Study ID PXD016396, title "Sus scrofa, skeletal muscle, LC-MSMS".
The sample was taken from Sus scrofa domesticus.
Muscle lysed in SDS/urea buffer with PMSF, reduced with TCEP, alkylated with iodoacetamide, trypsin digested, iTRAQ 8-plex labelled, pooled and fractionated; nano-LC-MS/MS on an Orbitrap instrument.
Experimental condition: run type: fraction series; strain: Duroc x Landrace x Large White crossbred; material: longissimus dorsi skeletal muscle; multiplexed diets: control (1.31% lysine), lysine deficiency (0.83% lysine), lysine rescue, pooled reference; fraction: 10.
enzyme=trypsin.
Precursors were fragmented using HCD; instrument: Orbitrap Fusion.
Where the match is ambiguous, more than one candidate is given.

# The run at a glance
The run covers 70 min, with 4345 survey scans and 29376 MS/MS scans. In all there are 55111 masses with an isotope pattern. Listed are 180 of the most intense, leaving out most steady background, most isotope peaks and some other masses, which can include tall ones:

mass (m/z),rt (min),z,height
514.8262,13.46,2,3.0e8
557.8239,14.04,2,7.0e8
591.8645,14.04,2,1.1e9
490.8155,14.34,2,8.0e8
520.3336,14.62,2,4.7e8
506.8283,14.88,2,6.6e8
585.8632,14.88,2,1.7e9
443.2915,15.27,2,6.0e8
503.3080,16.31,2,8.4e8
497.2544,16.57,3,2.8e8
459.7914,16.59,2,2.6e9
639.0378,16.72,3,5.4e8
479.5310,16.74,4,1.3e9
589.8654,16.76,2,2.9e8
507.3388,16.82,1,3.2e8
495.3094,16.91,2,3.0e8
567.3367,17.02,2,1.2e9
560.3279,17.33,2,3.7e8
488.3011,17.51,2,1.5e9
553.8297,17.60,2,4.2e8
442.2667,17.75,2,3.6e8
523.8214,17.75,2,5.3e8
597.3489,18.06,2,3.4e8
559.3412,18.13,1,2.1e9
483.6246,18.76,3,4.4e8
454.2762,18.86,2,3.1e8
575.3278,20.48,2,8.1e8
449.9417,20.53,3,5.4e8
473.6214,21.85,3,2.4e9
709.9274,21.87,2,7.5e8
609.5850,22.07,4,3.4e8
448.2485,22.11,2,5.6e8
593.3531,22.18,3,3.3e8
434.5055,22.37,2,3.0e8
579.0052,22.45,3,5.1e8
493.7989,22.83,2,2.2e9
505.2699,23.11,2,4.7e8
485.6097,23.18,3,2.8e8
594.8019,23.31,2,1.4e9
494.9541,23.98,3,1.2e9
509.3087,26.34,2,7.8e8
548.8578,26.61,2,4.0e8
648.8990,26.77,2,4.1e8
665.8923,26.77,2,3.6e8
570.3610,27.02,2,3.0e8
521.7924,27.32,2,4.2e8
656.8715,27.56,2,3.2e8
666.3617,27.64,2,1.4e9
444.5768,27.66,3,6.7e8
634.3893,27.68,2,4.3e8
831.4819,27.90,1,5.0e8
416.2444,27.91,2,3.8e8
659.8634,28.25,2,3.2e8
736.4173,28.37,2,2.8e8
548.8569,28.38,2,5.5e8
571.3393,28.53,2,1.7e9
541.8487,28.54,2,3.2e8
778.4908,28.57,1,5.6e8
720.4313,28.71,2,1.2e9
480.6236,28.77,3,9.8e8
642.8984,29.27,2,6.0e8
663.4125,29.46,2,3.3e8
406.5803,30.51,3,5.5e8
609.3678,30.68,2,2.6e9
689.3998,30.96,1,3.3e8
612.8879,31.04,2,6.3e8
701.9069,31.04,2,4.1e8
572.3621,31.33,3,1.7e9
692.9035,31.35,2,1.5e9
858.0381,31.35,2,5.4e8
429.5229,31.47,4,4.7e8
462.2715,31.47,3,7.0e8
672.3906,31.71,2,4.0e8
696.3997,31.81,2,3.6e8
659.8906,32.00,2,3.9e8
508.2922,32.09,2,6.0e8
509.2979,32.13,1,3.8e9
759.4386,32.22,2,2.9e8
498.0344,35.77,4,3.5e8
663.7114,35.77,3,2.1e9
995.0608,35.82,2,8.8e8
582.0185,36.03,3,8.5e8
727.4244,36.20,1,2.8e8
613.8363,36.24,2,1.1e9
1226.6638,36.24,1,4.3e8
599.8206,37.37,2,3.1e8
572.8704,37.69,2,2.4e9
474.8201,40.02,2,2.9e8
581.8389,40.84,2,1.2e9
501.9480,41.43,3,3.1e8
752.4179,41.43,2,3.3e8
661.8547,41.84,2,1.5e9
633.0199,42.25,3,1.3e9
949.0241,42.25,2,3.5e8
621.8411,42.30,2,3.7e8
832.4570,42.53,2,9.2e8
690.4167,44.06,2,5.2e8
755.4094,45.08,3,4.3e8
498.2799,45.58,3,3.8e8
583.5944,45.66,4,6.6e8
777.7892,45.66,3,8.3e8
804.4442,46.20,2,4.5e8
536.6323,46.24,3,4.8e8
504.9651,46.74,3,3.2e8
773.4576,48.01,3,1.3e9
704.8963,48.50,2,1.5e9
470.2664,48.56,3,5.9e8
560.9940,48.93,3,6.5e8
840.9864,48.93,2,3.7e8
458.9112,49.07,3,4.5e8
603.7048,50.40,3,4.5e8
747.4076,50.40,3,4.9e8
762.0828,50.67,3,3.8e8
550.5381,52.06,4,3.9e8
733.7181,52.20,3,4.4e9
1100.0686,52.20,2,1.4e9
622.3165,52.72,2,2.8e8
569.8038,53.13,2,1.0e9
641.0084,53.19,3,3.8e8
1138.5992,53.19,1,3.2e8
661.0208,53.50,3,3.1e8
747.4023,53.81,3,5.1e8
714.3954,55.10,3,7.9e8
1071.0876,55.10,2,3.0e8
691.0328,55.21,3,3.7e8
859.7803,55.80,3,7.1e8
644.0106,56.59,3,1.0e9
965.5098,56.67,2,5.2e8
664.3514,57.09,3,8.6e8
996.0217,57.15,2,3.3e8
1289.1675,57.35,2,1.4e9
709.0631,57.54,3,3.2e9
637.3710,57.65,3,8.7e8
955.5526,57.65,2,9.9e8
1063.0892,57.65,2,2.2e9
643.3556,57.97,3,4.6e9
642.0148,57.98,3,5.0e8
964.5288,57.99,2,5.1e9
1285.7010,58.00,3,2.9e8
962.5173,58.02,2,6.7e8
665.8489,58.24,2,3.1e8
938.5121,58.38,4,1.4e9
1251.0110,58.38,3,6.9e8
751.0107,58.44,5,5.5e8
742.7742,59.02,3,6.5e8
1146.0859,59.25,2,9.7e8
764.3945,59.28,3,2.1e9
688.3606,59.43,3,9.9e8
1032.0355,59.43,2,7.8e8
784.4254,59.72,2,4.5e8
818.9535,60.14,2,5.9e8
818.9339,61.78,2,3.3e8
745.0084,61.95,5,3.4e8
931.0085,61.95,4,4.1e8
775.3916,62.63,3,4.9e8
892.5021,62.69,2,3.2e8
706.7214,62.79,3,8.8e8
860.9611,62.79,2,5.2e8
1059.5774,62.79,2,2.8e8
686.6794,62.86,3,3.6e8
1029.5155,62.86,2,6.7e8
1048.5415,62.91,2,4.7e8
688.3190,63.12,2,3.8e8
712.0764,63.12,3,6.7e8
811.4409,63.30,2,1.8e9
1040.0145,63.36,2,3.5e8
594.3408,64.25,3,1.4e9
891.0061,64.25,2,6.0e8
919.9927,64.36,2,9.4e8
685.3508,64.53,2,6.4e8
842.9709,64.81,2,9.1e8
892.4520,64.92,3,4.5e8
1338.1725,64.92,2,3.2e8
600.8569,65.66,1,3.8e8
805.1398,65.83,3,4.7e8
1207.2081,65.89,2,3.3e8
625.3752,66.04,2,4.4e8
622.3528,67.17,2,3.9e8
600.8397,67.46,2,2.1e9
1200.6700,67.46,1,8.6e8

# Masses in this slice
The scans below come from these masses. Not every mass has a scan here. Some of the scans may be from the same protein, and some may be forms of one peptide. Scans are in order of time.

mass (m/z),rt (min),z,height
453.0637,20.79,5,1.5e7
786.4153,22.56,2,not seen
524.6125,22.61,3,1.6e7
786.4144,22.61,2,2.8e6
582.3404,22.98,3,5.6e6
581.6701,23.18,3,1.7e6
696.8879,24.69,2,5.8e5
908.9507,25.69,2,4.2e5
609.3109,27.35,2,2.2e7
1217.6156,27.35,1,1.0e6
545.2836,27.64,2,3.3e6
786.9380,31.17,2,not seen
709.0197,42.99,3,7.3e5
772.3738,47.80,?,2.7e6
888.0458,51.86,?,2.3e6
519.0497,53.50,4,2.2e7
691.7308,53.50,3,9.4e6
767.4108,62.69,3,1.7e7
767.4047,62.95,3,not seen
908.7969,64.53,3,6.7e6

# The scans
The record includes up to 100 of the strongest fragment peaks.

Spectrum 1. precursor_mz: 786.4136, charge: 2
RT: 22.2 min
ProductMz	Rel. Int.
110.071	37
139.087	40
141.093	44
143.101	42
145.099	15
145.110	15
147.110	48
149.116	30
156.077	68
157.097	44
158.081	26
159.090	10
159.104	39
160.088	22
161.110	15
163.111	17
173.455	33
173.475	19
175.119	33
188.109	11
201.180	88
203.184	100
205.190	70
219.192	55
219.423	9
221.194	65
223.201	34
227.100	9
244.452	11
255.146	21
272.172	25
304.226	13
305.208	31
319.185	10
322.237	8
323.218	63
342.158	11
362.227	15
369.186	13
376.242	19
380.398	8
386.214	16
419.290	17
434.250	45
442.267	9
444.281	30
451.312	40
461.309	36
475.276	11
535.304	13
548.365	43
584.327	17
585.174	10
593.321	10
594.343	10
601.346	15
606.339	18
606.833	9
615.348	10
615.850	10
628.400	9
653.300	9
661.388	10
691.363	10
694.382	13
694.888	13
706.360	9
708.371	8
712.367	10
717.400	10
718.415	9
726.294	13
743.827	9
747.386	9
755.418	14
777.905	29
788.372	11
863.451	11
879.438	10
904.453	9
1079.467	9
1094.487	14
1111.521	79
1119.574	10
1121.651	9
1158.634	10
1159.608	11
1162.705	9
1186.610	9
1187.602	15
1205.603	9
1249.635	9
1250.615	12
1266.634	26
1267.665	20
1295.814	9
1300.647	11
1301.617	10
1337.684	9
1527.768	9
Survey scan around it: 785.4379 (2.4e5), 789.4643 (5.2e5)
Sequence: (itraq8)-RPPEIC(cam)ENPR - 90%
Source protein: Calpain-3 (CAPN3, P43368)
Explained peaks:
  175.12 y1
  255.15 y2-NH3
  272.17 y2
  369.19 y3-NH3
  386.21 y3
  461.31 b1
  777.91 parent-NH3^2+
  788.37 y6
  1094.49 y9-NH3
  1111.52 y9
  1186.61 b7
  1300.65 b8

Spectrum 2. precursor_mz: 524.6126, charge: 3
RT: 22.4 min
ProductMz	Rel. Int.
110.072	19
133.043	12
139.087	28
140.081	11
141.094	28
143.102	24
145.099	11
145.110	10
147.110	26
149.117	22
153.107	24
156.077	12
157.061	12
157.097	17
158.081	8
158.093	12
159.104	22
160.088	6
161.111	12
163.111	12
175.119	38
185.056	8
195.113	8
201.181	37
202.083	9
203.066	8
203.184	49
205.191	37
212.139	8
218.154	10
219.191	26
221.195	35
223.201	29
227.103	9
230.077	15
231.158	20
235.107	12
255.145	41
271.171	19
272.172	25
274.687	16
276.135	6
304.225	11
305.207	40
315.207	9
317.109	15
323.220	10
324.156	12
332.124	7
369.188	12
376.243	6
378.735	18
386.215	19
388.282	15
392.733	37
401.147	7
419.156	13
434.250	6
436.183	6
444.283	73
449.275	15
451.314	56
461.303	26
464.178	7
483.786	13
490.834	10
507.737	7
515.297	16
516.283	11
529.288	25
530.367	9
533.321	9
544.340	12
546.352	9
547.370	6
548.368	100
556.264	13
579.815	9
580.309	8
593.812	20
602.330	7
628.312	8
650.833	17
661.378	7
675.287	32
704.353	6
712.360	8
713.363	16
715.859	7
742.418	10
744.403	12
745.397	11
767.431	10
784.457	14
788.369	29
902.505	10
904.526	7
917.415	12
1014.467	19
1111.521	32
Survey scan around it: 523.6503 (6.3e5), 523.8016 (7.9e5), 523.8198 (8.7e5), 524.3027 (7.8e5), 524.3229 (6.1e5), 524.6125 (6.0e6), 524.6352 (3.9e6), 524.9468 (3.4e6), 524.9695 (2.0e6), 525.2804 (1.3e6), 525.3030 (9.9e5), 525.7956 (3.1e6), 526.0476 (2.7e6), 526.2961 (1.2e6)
Same neutral mass as scan 1, at another charge and at about the same time. Shared peaks include that scan's y1, y2, y3, y6 and y9.
Sequence: (itraq8)-RPPEIC(cam)ENPR - 99%
Source protein: Calpain-3 (CAPN3, P43368)
Explained peaks:
  133.04 C(cam) immonium
  158.09 y1-NH3
  175.12 y1
  231.16 b1^2+
  255.15 y2-NH3
  271.17 b2-NH3^2+
  272.17 y2
  324.16 internal PPE
  369.19 y3-NH3
  386.22 y3
  392.73 b4^2+
  449.28 b5^2+
  507.74 y8^2+
  529.29 b6^2+
  530.37 a2
  556.26 y9^2+
  593.81 b7^2+
  650.83 b8^2+
  675.29 y5
  767.43 b4-NH3
  784.46 b4
  788.37 y6
  917.42 y7
  1014.47 y8
  1111.52 y9

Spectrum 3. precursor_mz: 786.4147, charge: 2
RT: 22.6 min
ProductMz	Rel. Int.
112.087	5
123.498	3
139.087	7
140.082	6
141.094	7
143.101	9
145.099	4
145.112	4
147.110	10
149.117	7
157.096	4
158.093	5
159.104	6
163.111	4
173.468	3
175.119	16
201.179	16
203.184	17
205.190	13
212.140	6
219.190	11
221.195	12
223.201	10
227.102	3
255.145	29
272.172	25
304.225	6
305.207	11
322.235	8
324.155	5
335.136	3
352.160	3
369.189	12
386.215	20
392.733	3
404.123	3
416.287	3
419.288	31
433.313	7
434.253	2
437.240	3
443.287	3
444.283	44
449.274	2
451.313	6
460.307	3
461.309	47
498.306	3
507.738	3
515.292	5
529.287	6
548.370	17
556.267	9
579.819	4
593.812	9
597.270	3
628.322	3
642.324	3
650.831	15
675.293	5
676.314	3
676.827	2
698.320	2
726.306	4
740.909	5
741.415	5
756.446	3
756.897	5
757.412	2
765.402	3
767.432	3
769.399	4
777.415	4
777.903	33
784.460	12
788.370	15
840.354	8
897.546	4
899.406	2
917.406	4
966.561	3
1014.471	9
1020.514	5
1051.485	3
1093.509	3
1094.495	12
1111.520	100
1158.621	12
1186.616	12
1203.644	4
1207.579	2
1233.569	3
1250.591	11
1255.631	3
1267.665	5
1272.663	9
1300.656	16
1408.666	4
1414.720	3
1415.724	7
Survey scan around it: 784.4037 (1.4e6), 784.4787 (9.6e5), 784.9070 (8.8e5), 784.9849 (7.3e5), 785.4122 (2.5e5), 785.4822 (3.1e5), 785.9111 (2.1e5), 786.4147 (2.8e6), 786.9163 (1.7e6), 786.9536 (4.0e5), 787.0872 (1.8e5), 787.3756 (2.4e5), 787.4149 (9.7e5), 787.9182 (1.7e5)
The same neutral mass as scan 2, at another charge and at about the same time. Recurring here: scan 2's y3, y5, y6, y7, y8, y8^2+, y9 and y9^2+.
Sequence: (itraq8)-RPPEIC(cam)ENPR - 99%
Source protein: Calpain-3 (CAPN3, P43368)
Explained peaks:
  112.09 R-NH3 immonium
  158.09 y1-NH3
  175.12 y1
  227.10 internal PE
  255.15 y2-NH3
  272.17 y2
  324.16 internal PPE
  369.19 y3-NH3
  386.22 y3
  404.12 internal C(cam)EN
  433.31 a1
  437.24 internal PPEI
  449.27 b5^2+
  461.31 b1
  507.74 y8^2+
  529.29 b6^2+
  556.27 y9^2+
  593.81 b7^2+
  597.27 internal PPEIC(cam)
  642.32 b8-NH3^2+
  650.83 b8^2+
  675.29 y5
  726.31 internal PPEIC(cam)E
  767.43 b4-NH3
  777.42 parent-H2O^2+
  777.90 parent-NH3^2+
  784.46 b4
  788.37 y6
  897.55 b5
  899.41 y7-H2O
  917.41 y7
  1014.47 y8
  1093.51 y9-H2O
  1094.50 y9-NH3
  1111.52 y9
  1158.62 a7
  1186.62 b7
  1272.66 a8
  1300.66 b8

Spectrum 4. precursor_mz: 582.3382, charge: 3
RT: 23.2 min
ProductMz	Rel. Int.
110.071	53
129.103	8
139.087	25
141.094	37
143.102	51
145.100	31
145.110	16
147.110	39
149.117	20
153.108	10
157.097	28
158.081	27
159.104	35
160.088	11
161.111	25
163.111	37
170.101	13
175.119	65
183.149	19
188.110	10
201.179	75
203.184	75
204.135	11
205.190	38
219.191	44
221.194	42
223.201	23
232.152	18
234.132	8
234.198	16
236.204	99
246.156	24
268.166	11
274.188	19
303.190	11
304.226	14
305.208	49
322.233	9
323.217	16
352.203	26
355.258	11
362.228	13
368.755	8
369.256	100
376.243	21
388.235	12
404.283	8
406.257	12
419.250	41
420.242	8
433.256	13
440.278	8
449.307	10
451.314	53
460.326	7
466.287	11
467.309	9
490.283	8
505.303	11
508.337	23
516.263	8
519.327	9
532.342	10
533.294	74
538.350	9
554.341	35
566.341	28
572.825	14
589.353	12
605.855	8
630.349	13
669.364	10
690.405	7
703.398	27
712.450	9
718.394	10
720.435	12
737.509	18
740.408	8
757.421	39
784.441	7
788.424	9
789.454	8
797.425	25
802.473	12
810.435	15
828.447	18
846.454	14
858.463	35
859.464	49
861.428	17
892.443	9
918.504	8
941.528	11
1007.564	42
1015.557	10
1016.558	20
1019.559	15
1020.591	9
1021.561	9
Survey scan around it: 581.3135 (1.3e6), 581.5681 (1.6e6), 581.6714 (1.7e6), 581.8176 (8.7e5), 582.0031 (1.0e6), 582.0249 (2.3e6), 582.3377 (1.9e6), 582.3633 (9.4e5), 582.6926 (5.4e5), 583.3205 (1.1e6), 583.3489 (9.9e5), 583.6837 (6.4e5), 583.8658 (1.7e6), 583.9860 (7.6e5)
Sequence: (itraq8)-NNPPTIVHDK(itraq8) isolated at M+2 - 99%
Source protein: Target of myb1 membrane trafficking protein (TOM1, A0A8D1FVC2)
Explained peaks:
  110.07 H immonium
  305.21 tag ion
  352.20 y3^2+
  419.25 b1
  451.31 y1
  505.30 a2
  516.26 b2-NH3
  533.29 b2
  566.34 y2
  605.86 y8^2+
  630.35 b3
  703.40 y3
  802.47 y4
  810.44 b5-H2O
  828.45 b5
  941.53 b6

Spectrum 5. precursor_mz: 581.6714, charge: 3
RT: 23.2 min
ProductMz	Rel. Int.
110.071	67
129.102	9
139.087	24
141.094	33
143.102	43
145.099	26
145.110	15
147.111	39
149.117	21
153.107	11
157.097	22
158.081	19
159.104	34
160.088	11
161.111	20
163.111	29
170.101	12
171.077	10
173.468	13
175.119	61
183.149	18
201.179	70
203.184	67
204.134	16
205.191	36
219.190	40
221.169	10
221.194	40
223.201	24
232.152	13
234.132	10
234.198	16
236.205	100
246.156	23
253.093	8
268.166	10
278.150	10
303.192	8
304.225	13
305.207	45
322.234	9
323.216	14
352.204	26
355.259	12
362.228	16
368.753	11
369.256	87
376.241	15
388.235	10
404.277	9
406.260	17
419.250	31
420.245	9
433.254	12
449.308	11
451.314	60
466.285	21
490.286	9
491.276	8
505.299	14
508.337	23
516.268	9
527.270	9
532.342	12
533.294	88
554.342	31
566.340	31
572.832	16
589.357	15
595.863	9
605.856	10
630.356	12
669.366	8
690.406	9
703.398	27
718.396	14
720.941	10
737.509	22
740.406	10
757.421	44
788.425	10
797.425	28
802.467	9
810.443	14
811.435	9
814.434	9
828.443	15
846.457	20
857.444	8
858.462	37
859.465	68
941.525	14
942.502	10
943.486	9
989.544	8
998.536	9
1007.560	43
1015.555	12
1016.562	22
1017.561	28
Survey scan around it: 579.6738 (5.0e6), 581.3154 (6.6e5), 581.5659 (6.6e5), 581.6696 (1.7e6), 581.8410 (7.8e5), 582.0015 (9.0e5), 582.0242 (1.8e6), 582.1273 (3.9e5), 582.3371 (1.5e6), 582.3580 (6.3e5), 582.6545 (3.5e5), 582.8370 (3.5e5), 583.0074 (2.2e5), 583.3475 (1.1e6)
Sequence: (itraq8)-NNPPTIVHDK(itraq8) - 99%
Source protein: Target of myb1 membrane trafficking protein (TOM1, A0A8D1FVC2)
Explained peaks:
  110.07 H immonium
  305.21 tag ion
  352.20 y3^2+
  419.25 b1
  451.31 y1
  505.30 a2
  516.27 b2-NH3
  533.29 b2
  566.34 y2
  605.86 y8^2+
  703.40 y3
  802.47 y4
  810.44 b5-H2O
  828.44 b5
  941.53 b6

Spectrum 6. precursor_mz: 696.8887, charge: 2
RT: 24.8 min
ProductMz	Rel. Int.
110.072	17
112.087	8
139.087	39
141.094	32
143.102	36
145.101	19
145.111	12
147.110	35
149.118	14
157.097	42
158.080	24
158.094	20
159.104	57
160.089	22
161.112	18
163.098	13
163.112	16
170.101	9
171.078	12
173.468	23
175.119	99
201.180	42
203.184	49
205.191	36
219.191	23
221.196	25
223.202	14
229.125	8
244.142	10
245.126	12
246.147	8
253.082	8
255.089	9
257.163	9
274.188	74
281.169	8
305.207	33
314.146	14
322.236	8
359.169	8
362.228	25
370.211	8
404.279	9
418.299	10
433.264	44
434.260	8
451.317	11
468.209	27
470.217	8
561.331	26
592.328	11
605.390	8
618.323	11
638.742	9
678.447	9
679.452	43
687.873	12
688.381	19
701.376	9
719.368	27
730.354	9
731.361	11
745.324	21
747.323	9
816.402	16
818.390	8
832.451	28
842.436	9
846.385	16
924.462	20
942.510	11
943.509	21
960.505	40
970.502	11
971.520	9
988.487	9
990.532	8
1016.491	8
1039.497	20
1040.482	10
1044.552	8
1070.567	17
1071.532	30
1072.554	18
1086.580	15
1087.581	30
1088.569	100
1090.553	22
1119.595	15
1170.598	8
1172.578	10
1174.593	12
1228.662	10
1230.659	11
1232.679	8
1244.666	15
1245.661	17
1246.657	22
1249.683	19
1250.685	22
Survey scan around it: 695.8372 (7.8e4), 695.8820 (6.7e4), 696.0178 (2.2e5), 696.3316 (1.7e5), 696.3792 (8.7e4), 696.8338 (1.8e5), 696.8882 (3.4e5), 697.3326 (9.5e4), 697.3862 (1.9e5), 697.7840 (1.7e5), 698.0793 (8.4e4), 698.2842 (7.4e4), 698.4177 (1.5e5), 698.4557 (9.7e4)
Sequence: (itraq8)-QQLTNTEVR - 99%
Source protein: Dynamin-like GTPase OPA1, mitochondrial (OPA1, A0A8D1N3H0)
Explained peaks:
  112.09 R-NH3 immonium
  158.09 y1-NH3
  175.12 y1
  257.16 y2-NH3
  274.19 y2
  561.33 b2
  618.32 y5
  688.38 parent-NH3^2+
  719.37 y6
  832.45 y7
  942.51 y8-H2O
  960.51 y8
  1119.60 b7

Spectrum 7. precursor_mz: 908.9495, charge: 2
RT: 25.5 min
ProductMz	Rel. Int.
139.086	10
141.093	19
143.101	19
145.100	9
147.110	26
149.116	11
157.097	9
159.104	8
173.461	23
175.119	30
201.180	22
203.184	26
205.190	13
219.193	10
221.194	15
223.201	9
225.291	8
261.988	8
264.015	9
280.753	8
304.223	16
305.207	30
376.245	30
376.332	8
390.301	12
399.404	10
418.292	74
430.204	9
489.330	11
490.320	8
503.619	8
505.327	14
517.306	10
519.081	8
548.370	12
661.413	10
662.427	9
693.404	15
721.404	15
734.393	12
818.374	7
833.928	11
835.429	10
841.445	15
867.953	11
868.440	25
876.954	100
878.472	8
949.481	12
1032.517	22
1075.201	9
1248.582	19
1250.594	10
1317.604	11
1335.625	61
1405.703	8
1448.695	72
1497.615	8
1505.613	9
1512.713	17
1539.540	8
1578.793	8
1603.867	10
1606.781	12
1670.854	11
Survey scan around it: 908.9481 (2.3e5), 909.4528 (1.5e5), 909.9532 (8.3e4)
Sequence: (itraq8)-LSSEM(ox)NTSTVNSAR - 99%
Source protein: Lamin-B1 (LMNB1, A0A4X1UHX7)
Explained peaks:
  175.12 y1
  390.30 a1
  418.29 b1
  430.20 y4-NH3
  505.33 b2
  693.40 a4
  721.40 b4
  734.39 y7
  835.43 y8
  868.44 b5
  876.95 parent-CH4SO^2+
  949.48 y9
  1248.58 y12-CH4SO
  1578.79 b13-CH4SO

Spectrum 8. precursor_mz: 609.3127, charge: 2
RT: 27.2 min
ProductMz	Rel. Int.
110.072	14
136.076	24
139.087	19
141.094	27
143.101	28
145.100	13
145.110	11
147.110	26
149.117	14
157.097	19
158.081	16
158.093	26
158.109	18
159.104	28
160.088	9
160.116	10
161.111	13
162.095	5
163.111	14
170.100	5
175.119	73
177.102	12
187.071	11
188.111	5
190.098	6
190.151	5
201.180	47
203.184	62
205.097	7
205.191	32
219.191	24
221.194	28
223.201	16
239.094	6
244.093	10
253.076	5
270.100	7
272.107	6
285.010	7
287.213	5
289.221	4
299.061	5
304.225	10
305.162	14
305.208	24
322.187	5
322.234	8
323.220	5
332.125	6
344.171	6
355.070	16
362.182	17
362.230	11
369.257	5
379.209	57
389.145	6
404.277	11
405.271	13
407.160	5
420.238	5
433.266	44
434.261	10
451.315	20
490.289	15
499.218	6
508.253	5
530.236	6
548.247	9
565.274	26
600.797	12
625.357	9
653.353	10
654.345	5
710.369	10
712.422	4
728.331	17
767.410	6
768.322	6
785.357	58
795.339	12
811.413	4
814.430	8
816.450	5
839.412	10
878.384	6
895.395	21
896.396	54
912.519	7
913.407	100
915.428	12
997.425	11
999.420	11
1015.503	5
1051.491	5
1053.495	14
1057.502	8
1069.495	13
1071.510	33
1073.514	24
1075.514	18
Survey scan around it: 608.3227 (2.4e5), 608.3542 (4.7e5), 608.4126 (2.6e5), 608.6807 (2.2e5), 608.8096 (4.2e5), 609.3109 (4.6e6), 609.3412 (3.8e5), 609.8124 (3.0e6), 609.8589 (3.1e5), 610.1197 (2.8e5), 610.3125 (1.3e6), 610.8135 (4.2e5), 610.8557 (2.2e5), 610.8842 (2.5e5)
Sequence: (itraq8)-QGYGEGFR - 99%
Source protein: Small COPII coat GTPase SAR1A (SAR1A, Q52NJ3) (or a close relative)
Explained peaks:
  136.08 Y immonium
  158.09 y1-NH3
  175.12 y1
  244.09 internal GEG
  305.16 y2-NH3
  322.19 y2
  362.18 y3-NH3
  379.21 y3
  405.27 a1
  433.27 b1
  490.29 b2
  508.25 y4
  548.25 y5-NH3
  565.27 y5
  600.80 parent-NH3^2+
  625.36 a3
  653.35 b3
  710.37 b4
  728.33 y6
  768.32 y7-NH3
  785.36 y7
  839.41 b5

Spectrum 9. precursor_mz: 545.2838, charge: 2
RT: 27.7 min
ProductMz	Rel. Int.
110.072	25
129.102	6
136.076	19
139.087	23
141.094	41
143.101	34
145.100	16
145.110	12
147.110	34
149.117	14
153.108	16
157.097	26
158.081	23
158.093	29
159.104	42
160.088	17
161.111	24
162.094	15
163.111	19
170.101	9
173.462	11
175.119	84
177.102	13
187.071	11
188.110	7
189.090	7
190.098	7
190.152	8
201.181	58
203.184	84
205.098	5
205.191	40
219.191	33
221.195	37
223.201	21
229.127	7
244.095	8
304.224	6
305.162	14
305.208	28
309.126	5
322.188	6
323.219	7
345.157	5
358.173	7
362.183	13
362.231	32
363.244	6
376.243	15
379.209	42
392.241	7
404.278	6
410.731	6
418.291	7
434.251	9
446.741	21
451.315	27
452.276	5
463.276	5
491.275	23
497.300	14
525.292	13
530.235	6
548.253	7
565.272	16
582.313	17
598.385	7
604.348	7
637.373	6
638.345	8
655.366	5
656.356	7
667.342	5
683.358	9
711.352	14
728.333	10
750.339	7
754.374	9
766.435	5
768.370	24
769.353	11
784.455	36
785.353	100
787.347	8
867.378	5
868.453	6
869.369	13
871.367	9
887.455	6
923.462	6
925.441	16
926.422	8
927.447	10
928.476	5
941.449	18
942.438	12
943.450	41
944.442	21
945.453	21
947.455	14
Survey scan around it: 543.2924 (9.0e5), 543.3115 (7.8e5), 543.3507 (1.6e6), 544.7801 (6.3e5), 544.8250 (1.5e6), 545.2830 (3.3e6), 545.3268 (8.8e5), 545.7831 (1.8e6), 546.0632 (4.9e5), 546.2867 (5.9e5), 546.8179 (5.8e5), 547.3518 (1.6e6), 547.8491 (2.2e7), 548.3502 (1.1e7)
Relative to scan 8, the neutral mass is about 128.06 Da lighter. Shared peaks include that scan's y1, y2, y3, y5 and y6. Moved by the same mass: that scan's b2 to 362.23 (b1 here), b3 to 525.29 (b2 here), b4 to 582.31 (b3 here), b5 to 711.35 (b4 here).
Sequence: (itraq8)-GYGEGFR - 98%
Source protein: Small COPII coat GTPase SAR1A (SAR1A, Q52NJ3) (or a close relative)
Explained peaks:
  136.08 Y immonium
  158.09 y1-NH3
  175.12 y1
  305.16 y2-NH3
  305.21 tag ion
  322.19 y2
  362.18 y3-NH3
  362.23 b1
  379.21 y3
  497.30 a2
  525.29 b2
  548.25 y5-NH3
  565.27 y5
  582.31 b3
  683.36 a4
  711.35 b4
  728.33 y6
  768.37 b5

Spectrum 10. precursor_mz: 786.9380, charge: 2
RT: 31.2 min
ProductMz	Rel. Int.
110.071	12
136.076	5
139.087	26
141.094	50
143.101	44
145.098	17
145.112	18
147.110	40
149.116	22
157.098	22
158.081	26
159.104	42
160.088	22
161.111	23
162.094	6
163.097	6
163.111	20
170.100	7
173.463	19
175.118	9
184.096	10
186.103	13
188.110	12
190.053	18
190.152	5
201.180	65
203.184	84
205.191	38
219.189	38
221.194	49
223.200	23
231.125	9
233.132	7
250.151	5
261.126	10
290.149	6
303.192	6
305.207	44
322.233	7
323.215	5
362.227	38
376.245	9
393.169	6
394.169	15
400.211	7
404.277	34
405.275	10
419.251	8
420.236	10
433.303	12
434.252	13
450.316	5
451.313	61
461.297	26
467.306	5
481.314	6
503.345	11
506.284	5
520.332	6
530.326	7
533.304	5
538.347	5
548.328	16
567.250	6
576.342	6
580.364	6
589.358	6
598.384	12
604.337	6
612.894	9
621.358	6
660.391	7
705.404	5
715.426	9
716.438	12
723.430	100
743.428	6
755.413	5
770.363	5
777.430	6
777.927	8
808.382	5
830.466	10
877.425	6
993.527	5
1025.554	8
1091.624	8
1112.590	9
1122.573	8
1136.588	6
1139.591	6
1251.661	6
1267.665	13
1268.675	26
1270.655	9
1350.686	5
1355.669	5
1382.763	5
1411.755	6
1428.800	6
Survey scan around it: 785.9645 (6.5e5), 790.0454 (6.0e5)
Sequence: (itraq8)-GVSPANYEK(itraq8) - 90%
Source protein: ADP-ribosylhydrolase ARH1 (ADPRH, A0A8D0TF47)
Explained peaks:
  136.08 Y immonium
  420.24 y4-H2O^2+
  433.30 a2
  451.31 y1
  461.30 b2
  520.33 a3
  530.33 b3-H2O
  548.33 b3
  580.36 y2
  716.44 b5
  743.43 y3
  777.93 parent-H2O^2+
  830.47 b6
  993.53 b7
  1025.55 y6
  1112.59 y7
  1122.57 b8

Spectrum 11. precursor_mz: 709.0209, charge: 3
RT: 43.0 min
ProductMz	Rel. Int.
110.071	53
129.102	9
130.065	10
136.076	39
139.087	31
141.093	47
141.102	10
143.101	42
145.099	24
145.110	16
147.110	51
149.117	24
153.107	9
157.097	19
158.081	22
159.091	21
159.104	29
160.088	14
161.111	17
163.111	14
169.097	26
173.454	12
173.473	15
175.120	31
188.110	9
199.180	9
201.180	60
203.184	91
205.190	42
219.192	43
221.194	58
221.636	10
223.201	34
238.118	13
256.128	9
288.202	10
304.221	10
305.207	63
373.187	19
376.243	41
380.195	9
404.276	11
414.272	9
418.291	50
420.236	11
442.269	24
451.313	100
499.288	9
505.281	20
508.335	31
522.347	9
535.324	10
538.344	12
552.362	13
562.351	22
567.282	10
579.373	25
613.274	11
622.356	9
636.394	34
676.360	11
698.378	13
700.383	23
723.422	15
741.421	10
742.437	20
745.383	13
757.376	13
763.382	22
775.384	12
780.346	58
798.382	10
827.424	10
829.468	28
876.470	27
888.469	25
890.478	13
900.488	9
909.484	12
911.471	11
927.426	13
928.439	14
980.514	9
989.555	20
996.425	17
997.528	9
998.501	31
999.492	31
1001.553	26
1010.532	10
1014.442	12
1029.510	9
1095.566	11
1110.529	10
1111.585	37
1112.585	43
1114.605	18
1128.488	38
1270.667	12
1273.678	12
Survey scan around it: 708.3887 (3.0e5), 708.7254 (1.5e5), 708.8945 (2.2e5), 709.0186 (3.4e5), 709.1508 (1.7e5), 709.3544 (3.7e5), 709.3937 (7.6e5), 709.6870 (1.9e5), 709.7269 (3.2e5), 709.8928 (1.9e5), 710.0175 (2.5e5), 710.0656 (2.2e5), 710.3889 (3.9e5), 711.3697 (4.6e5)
Sequence: (itraq8)-AEC(cam)DFSNPASYQK(itraq8) - 99%
Source protein: LIM domain 7 (A0A8D1SH55)
Explained peaks:
  136.08 Y immonium
  238.12 internal PAS-H2O
  256.13 internal PAS
  376.24 b1
  451.31 y1
  499.29 y6^2+
  505.28 b2
  562.35 y2-NH3
  579.37 y2
  742.44 y3
  780.35 b4
  829.47 y4
  900.49 y5
  927.43 b5
  980.51 y6-NH3
  996.43 b6-H2O
  1014.44 b6
  1111.59 y7
  1112.59 y7 iso1
  1128.49 b7

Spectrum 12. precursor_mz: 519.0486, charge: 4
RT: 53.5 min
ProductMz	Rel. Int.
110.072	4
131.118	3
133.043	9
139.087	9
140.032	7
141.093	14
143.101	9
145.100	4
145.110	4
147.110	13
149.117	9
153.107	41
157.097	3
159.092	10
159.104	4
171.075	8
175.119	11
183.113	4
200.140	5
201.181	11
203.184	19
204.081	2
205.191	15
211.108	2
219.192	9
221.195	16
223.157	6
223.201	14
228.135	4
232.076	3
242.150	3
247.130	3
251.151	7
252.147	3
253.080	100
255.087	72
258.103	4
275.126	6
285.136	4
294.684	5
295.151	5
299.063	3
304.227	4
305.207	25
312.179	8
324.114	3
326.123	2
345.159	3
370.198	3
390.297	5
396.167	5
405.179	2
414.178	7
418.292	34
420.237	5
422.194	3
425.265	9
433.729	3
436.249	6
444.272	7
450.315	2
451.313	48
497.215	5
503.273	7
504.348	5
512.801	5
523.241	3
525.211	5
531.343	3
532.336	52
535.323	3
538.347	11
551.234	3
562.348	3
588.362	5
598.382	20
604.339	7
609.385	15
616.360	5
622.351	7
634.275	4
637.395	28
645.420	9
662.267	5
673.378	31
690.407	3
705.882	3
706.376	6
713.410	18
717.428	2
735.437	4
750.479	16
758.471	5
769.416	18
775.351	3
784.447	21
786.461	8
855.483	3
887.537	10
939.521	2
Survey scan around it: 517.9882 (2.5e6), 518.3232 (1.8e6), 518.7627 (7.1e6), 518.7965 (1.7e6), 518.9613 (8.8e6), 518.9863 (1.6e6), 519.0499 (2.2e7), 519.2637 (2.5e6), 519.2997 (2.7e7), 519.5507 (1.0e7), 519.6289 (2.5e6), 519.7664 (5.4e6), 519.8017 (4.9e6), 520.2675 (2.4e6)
Sequence: (itraq8)-LNLQEFHHLWK(itraq8) - 99%
Source protein: Calpain-3 (CAPN3, P43368)
Explained peaks:
  110.07 H immonium
  159.09 W immonium
  390.30 a1
  396.17 internal EFH-H2O
  414.18 internal EFH
  418.29 b1
  422.19 internal FHH
  444.27 y4^2+
  451.31 y1
  512.80 y5^2+
  532.34 b2
  551.23 internal EFHH
  637.40 y2
  645.42 b3
  705.88 y8-H2O^2+
  706.38 y8-NH3^2+
  750.48 y3
  887.54 y4

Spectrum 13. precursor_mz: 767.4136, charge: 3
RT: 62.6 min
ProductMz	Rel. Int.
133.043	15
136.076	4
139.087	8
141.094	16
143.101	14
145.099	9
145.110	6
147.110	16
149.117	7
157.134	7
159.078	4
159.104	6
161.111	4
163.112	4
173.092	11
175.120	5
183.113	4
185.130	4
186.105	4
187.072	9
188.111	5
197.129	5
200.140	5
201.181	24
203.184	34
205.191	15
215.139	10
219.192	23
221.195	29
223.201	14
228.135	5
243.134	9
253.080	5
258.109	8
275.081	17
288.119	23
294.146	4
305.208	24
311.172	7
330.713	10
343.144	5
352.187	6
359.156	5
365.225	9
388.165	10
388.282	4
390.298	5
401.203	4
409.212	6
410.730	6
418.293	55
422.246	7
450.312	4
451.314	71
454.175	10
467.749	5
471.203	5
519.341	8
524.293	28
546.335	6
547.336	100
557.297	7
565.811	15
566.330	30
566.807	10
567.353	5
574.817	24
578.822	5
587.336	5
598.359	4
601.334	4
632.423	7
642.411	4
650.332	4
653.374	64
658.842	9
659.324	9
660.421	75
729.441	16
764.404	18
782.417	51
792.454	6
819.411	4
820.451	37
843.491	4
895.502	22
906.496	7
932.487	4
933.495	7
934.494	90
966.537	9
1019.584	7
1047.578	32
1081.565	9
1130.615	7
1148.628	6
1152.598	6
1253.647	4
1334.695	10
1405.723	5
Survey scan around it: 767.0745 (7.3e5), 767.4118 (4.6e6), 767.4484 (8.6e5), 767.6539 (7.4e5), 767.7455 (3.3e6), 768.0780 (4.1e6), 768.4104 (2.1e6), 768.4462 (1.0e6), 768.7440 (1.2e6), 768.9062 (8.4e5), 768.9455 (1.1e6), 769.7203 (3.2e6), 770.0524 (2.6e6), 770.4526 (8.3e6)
Sequence: (itraq8)-LEIC(cam)NLTADALESDK(itraq8) - 99%
Source protein: Calpain-3 (CAPN3, P43368)
Explained peaks:
  133.04 C(cam) immonium
  173.09 internal TA
  187.07 internal AD
  197.13 internal LT-H2O
  200.14 internal NL-CO
  215.14 internal LT
  228.14 internal NL
  243.13 internal EI
  258.11 internal ADA
  275.08 internal C(cam)N
  288.12 internal TAD
  359.16 internal TADA
  388.17 internal IC(cam)N
  390.30 a1
  401.20 internal LTAD
  418.29 b1
  451.31 y1
  519.34 a2
  547.34 b2
  632.42 a3
  642.41 b3-H2O
  653.37 y3
  660.42 b3
  764.40 y4-H2O
  782.42 y4
  792.45 a4
  820.45 b4
  895.50 y5
  906.50 a5
  934.49 b5
  966.54 y6
  1019.58 a6
  1047.58 b6
  1081.57 y7
  1130.62 b7-H2O
  1148.63 b7
  1152.60 y8
  1253.65 y9
  1334.70 b9
  1405.72 b10

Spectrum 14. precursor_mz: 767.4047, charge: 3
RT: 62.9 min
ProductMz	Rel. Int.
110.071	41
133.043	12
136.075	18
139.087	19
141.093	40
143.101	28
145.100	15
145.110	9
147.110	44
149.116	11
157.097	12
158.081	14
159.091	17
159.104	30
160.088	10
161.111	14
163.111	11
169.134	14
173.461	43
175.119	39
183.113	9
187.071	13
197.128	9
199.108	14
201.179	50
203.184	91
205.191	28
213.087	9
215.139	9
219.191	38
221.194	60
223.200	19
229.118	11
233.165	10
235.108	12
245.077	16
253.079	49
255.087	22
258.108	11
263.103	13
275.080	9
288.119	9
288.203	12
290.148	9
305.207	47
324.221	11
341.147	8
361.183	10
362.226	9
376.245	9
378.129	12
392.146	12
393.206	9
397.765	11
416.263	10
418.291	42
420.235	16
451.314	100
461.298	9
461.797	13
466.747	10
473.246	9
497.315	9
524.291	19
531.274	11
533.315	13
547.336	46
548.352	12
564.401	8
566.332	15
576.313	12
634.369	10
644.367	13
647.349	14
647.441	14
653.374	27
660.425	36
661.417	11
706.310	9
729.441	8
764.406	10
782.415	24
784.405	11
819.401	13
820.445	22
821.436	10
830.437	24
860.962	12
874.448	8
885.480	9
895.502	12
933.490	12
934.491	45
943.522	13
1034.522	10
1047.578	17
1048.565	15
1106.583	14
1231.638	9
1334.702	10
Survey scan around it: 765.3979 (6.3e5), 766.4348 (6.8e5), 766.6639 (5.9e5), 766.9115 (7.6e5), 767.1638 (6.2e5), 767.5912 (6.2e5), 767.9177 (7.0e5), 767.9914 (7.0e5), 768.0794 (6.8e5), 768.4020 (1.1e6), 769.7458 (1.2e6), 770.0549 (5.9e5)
The same precursor as scan 13 and at about the same time. Recurring here: scan 13's b4, b5, b6, b9, y1, y3, y4 and y5.
Sequence: (itraq8)-LEIC(cam)NLTADALESDK(itraq8) - 99%
Source protein: Calpain-3 (CAPN3, P43368)
Explained peaks:
  133.04 C(cam) immonium
  258.11 internal ADA
  288.12 internal TAD
  418.29 b1
  451.31 y1
  547.34 b2
  566.33 y2
  653.37 y3
  660.43 b3
  764.41 y4-H2O
  782.42 y4
  820.45 b4
  895.50 y5
  934.49 b5
  1047.58 b6
  1334.70 b9

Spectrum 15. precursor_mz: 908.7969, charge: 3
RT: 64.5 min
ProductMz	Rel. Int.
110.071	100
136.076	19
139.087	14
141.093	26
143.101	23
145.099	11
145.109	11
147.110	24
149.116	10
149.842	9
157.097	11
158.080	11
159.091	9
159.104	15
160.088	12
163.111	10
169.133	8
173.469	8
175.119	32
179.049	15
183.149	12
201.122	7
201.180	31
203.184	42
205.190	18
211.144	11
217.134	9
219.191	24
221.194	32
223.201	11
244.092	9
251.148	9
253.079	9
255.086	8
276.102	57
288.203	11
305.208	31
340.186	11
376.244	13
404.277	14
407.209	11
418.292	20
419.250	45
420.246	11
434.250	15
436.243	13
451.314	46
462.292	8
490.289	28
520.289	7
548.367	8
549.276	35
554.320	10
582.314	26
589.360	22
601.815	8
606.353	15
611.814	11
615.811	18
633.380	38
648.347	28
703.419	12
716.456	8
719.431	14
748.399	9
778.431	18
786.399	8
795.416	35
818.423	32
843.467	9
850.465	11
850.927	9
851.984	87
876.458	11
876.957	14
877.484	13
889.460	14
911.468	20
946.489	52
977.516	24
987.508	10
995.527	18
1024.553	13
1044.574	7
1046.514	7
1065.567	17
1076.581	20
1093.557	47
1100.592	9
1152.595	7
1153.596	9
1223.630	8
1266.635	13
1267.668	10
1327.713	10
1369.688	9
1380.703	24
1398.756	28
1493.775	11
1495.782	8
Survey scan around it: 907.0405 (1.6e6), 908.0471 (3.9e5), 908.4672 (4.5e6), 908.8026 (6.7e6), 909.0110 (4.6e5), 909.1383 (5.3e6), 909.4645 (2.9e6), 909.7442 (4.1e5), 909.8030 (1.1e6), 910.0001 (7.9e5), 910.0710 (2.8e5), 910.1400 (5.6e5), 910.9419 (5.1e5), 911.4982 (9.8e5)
Sequence: (itraq8)-NAVNDAGFHLNNQLYDIITMR isolated at M+1 - 99%
Source protein: Calpain-3 (CAPN3, P43368)
Explained peaks:
  110.07 H immonium
  136.08 Y immonium
  175.12 y1
  244.09 internal DAG
  407.21 y3
  419.25 b1
  462.29 a2
  490.29 b2
  520.29 y4
  589.36 b3
  615.81 b9^2+
  633.38 y5
  748.40 y6
  786.40 b12^2+
  818.42 b5
  889.46 b6
  911.47 y7
  946.49 b7
  1024.55 y8
  1065.57 a8
  1093.56 b8
  1152.60 y9
  1153.60 y9 iso1
  1266.64 y10
  1380.70 y11
  1493.78 y12

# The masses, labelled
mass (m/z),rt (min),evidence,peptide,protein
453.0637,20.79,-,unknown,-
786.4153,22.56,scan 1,(itraq8)-RPPEIC(cam)ENPR,CAPN3
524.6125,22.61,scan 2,(itraq8)-RPPEIC(cam)ENPR,CAPN3
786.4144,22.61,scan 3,(itraq8)-RPPEIC(cam)ENPR,CAPN3
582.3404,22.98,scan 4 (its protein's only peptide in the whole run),(itraq8)-NNPPTIVHDK(itraq8) isolated at M+2,TOM1 (rests on one peptide)
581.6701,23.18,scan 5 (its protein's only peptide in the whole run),(itraq8)-NNPPTIVHDK(itraq8),TOM1 (rests on one peptide)
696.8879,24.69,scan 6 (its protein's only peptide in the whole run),(itraq8)-QQLTNTEVR,OPA1 (rests on one peptide)
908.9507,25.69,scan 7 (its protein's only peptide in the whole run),(itraq8)-LSSEM(ox)NTSTVNSAR,LMNB1 (rests on one peptide)
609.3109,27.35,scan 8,(itraq8)-QGYGEGFR,SAR1A (or a close relative)
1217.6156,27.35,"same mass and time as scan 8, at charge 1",(itraq8)-QGYGEGFR,SAR1A (or a close relative)
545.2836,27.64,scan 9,(itraq8)-GYGEGFR,SAR1A (or a close relative)
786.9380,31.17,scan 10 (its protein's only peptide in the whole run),(itraq8)-GVSPANYEK(itraq8),ADPRH (rests on one peptide)
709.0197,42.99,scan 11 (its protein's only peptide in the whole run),(itraq8)-AEC(cam)DFSNPASYQK(itraq8),LIM domain 7 (A0A8D1SH55) (rests on one peptide)
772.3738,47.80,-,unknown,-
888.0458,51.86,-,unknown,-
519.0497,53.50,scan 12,(itraq8)-LNLQEFHHLWK(itraq8),CAPN3
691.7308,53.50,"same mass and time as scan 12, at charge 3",(itraq8)-LNLQEFHHLWK(itraq8),CAPN3
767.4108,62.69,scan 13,(itraq8)-LEIC(cam)NLTADALESDK(itraq8),CAPN3
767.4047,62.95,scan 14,(itraq8)-LEIC(cam)NLTADALESDK(itraq8),CAPN3
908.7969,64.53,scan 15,(itraq8)-NAVNDAGFHLNNQLYDIITMR isolated at M+1,CAPN3

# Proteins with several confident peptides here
- Scans 1, 2, 3, 12, 13, 14 and 15: 4 peptides of Calpain-3 (CAPN3, P43368). These scans cover residues 100-109, 411-425, 712-722 and 749-769 of its 821 residues.
- Scans 8 and 9: 2 peptides of Small COPII coat GTPase SAR1A (SAR1A, Q52NJ3). These scans cover residues 184-191 of its 198 residues. Each could also come from a close relative.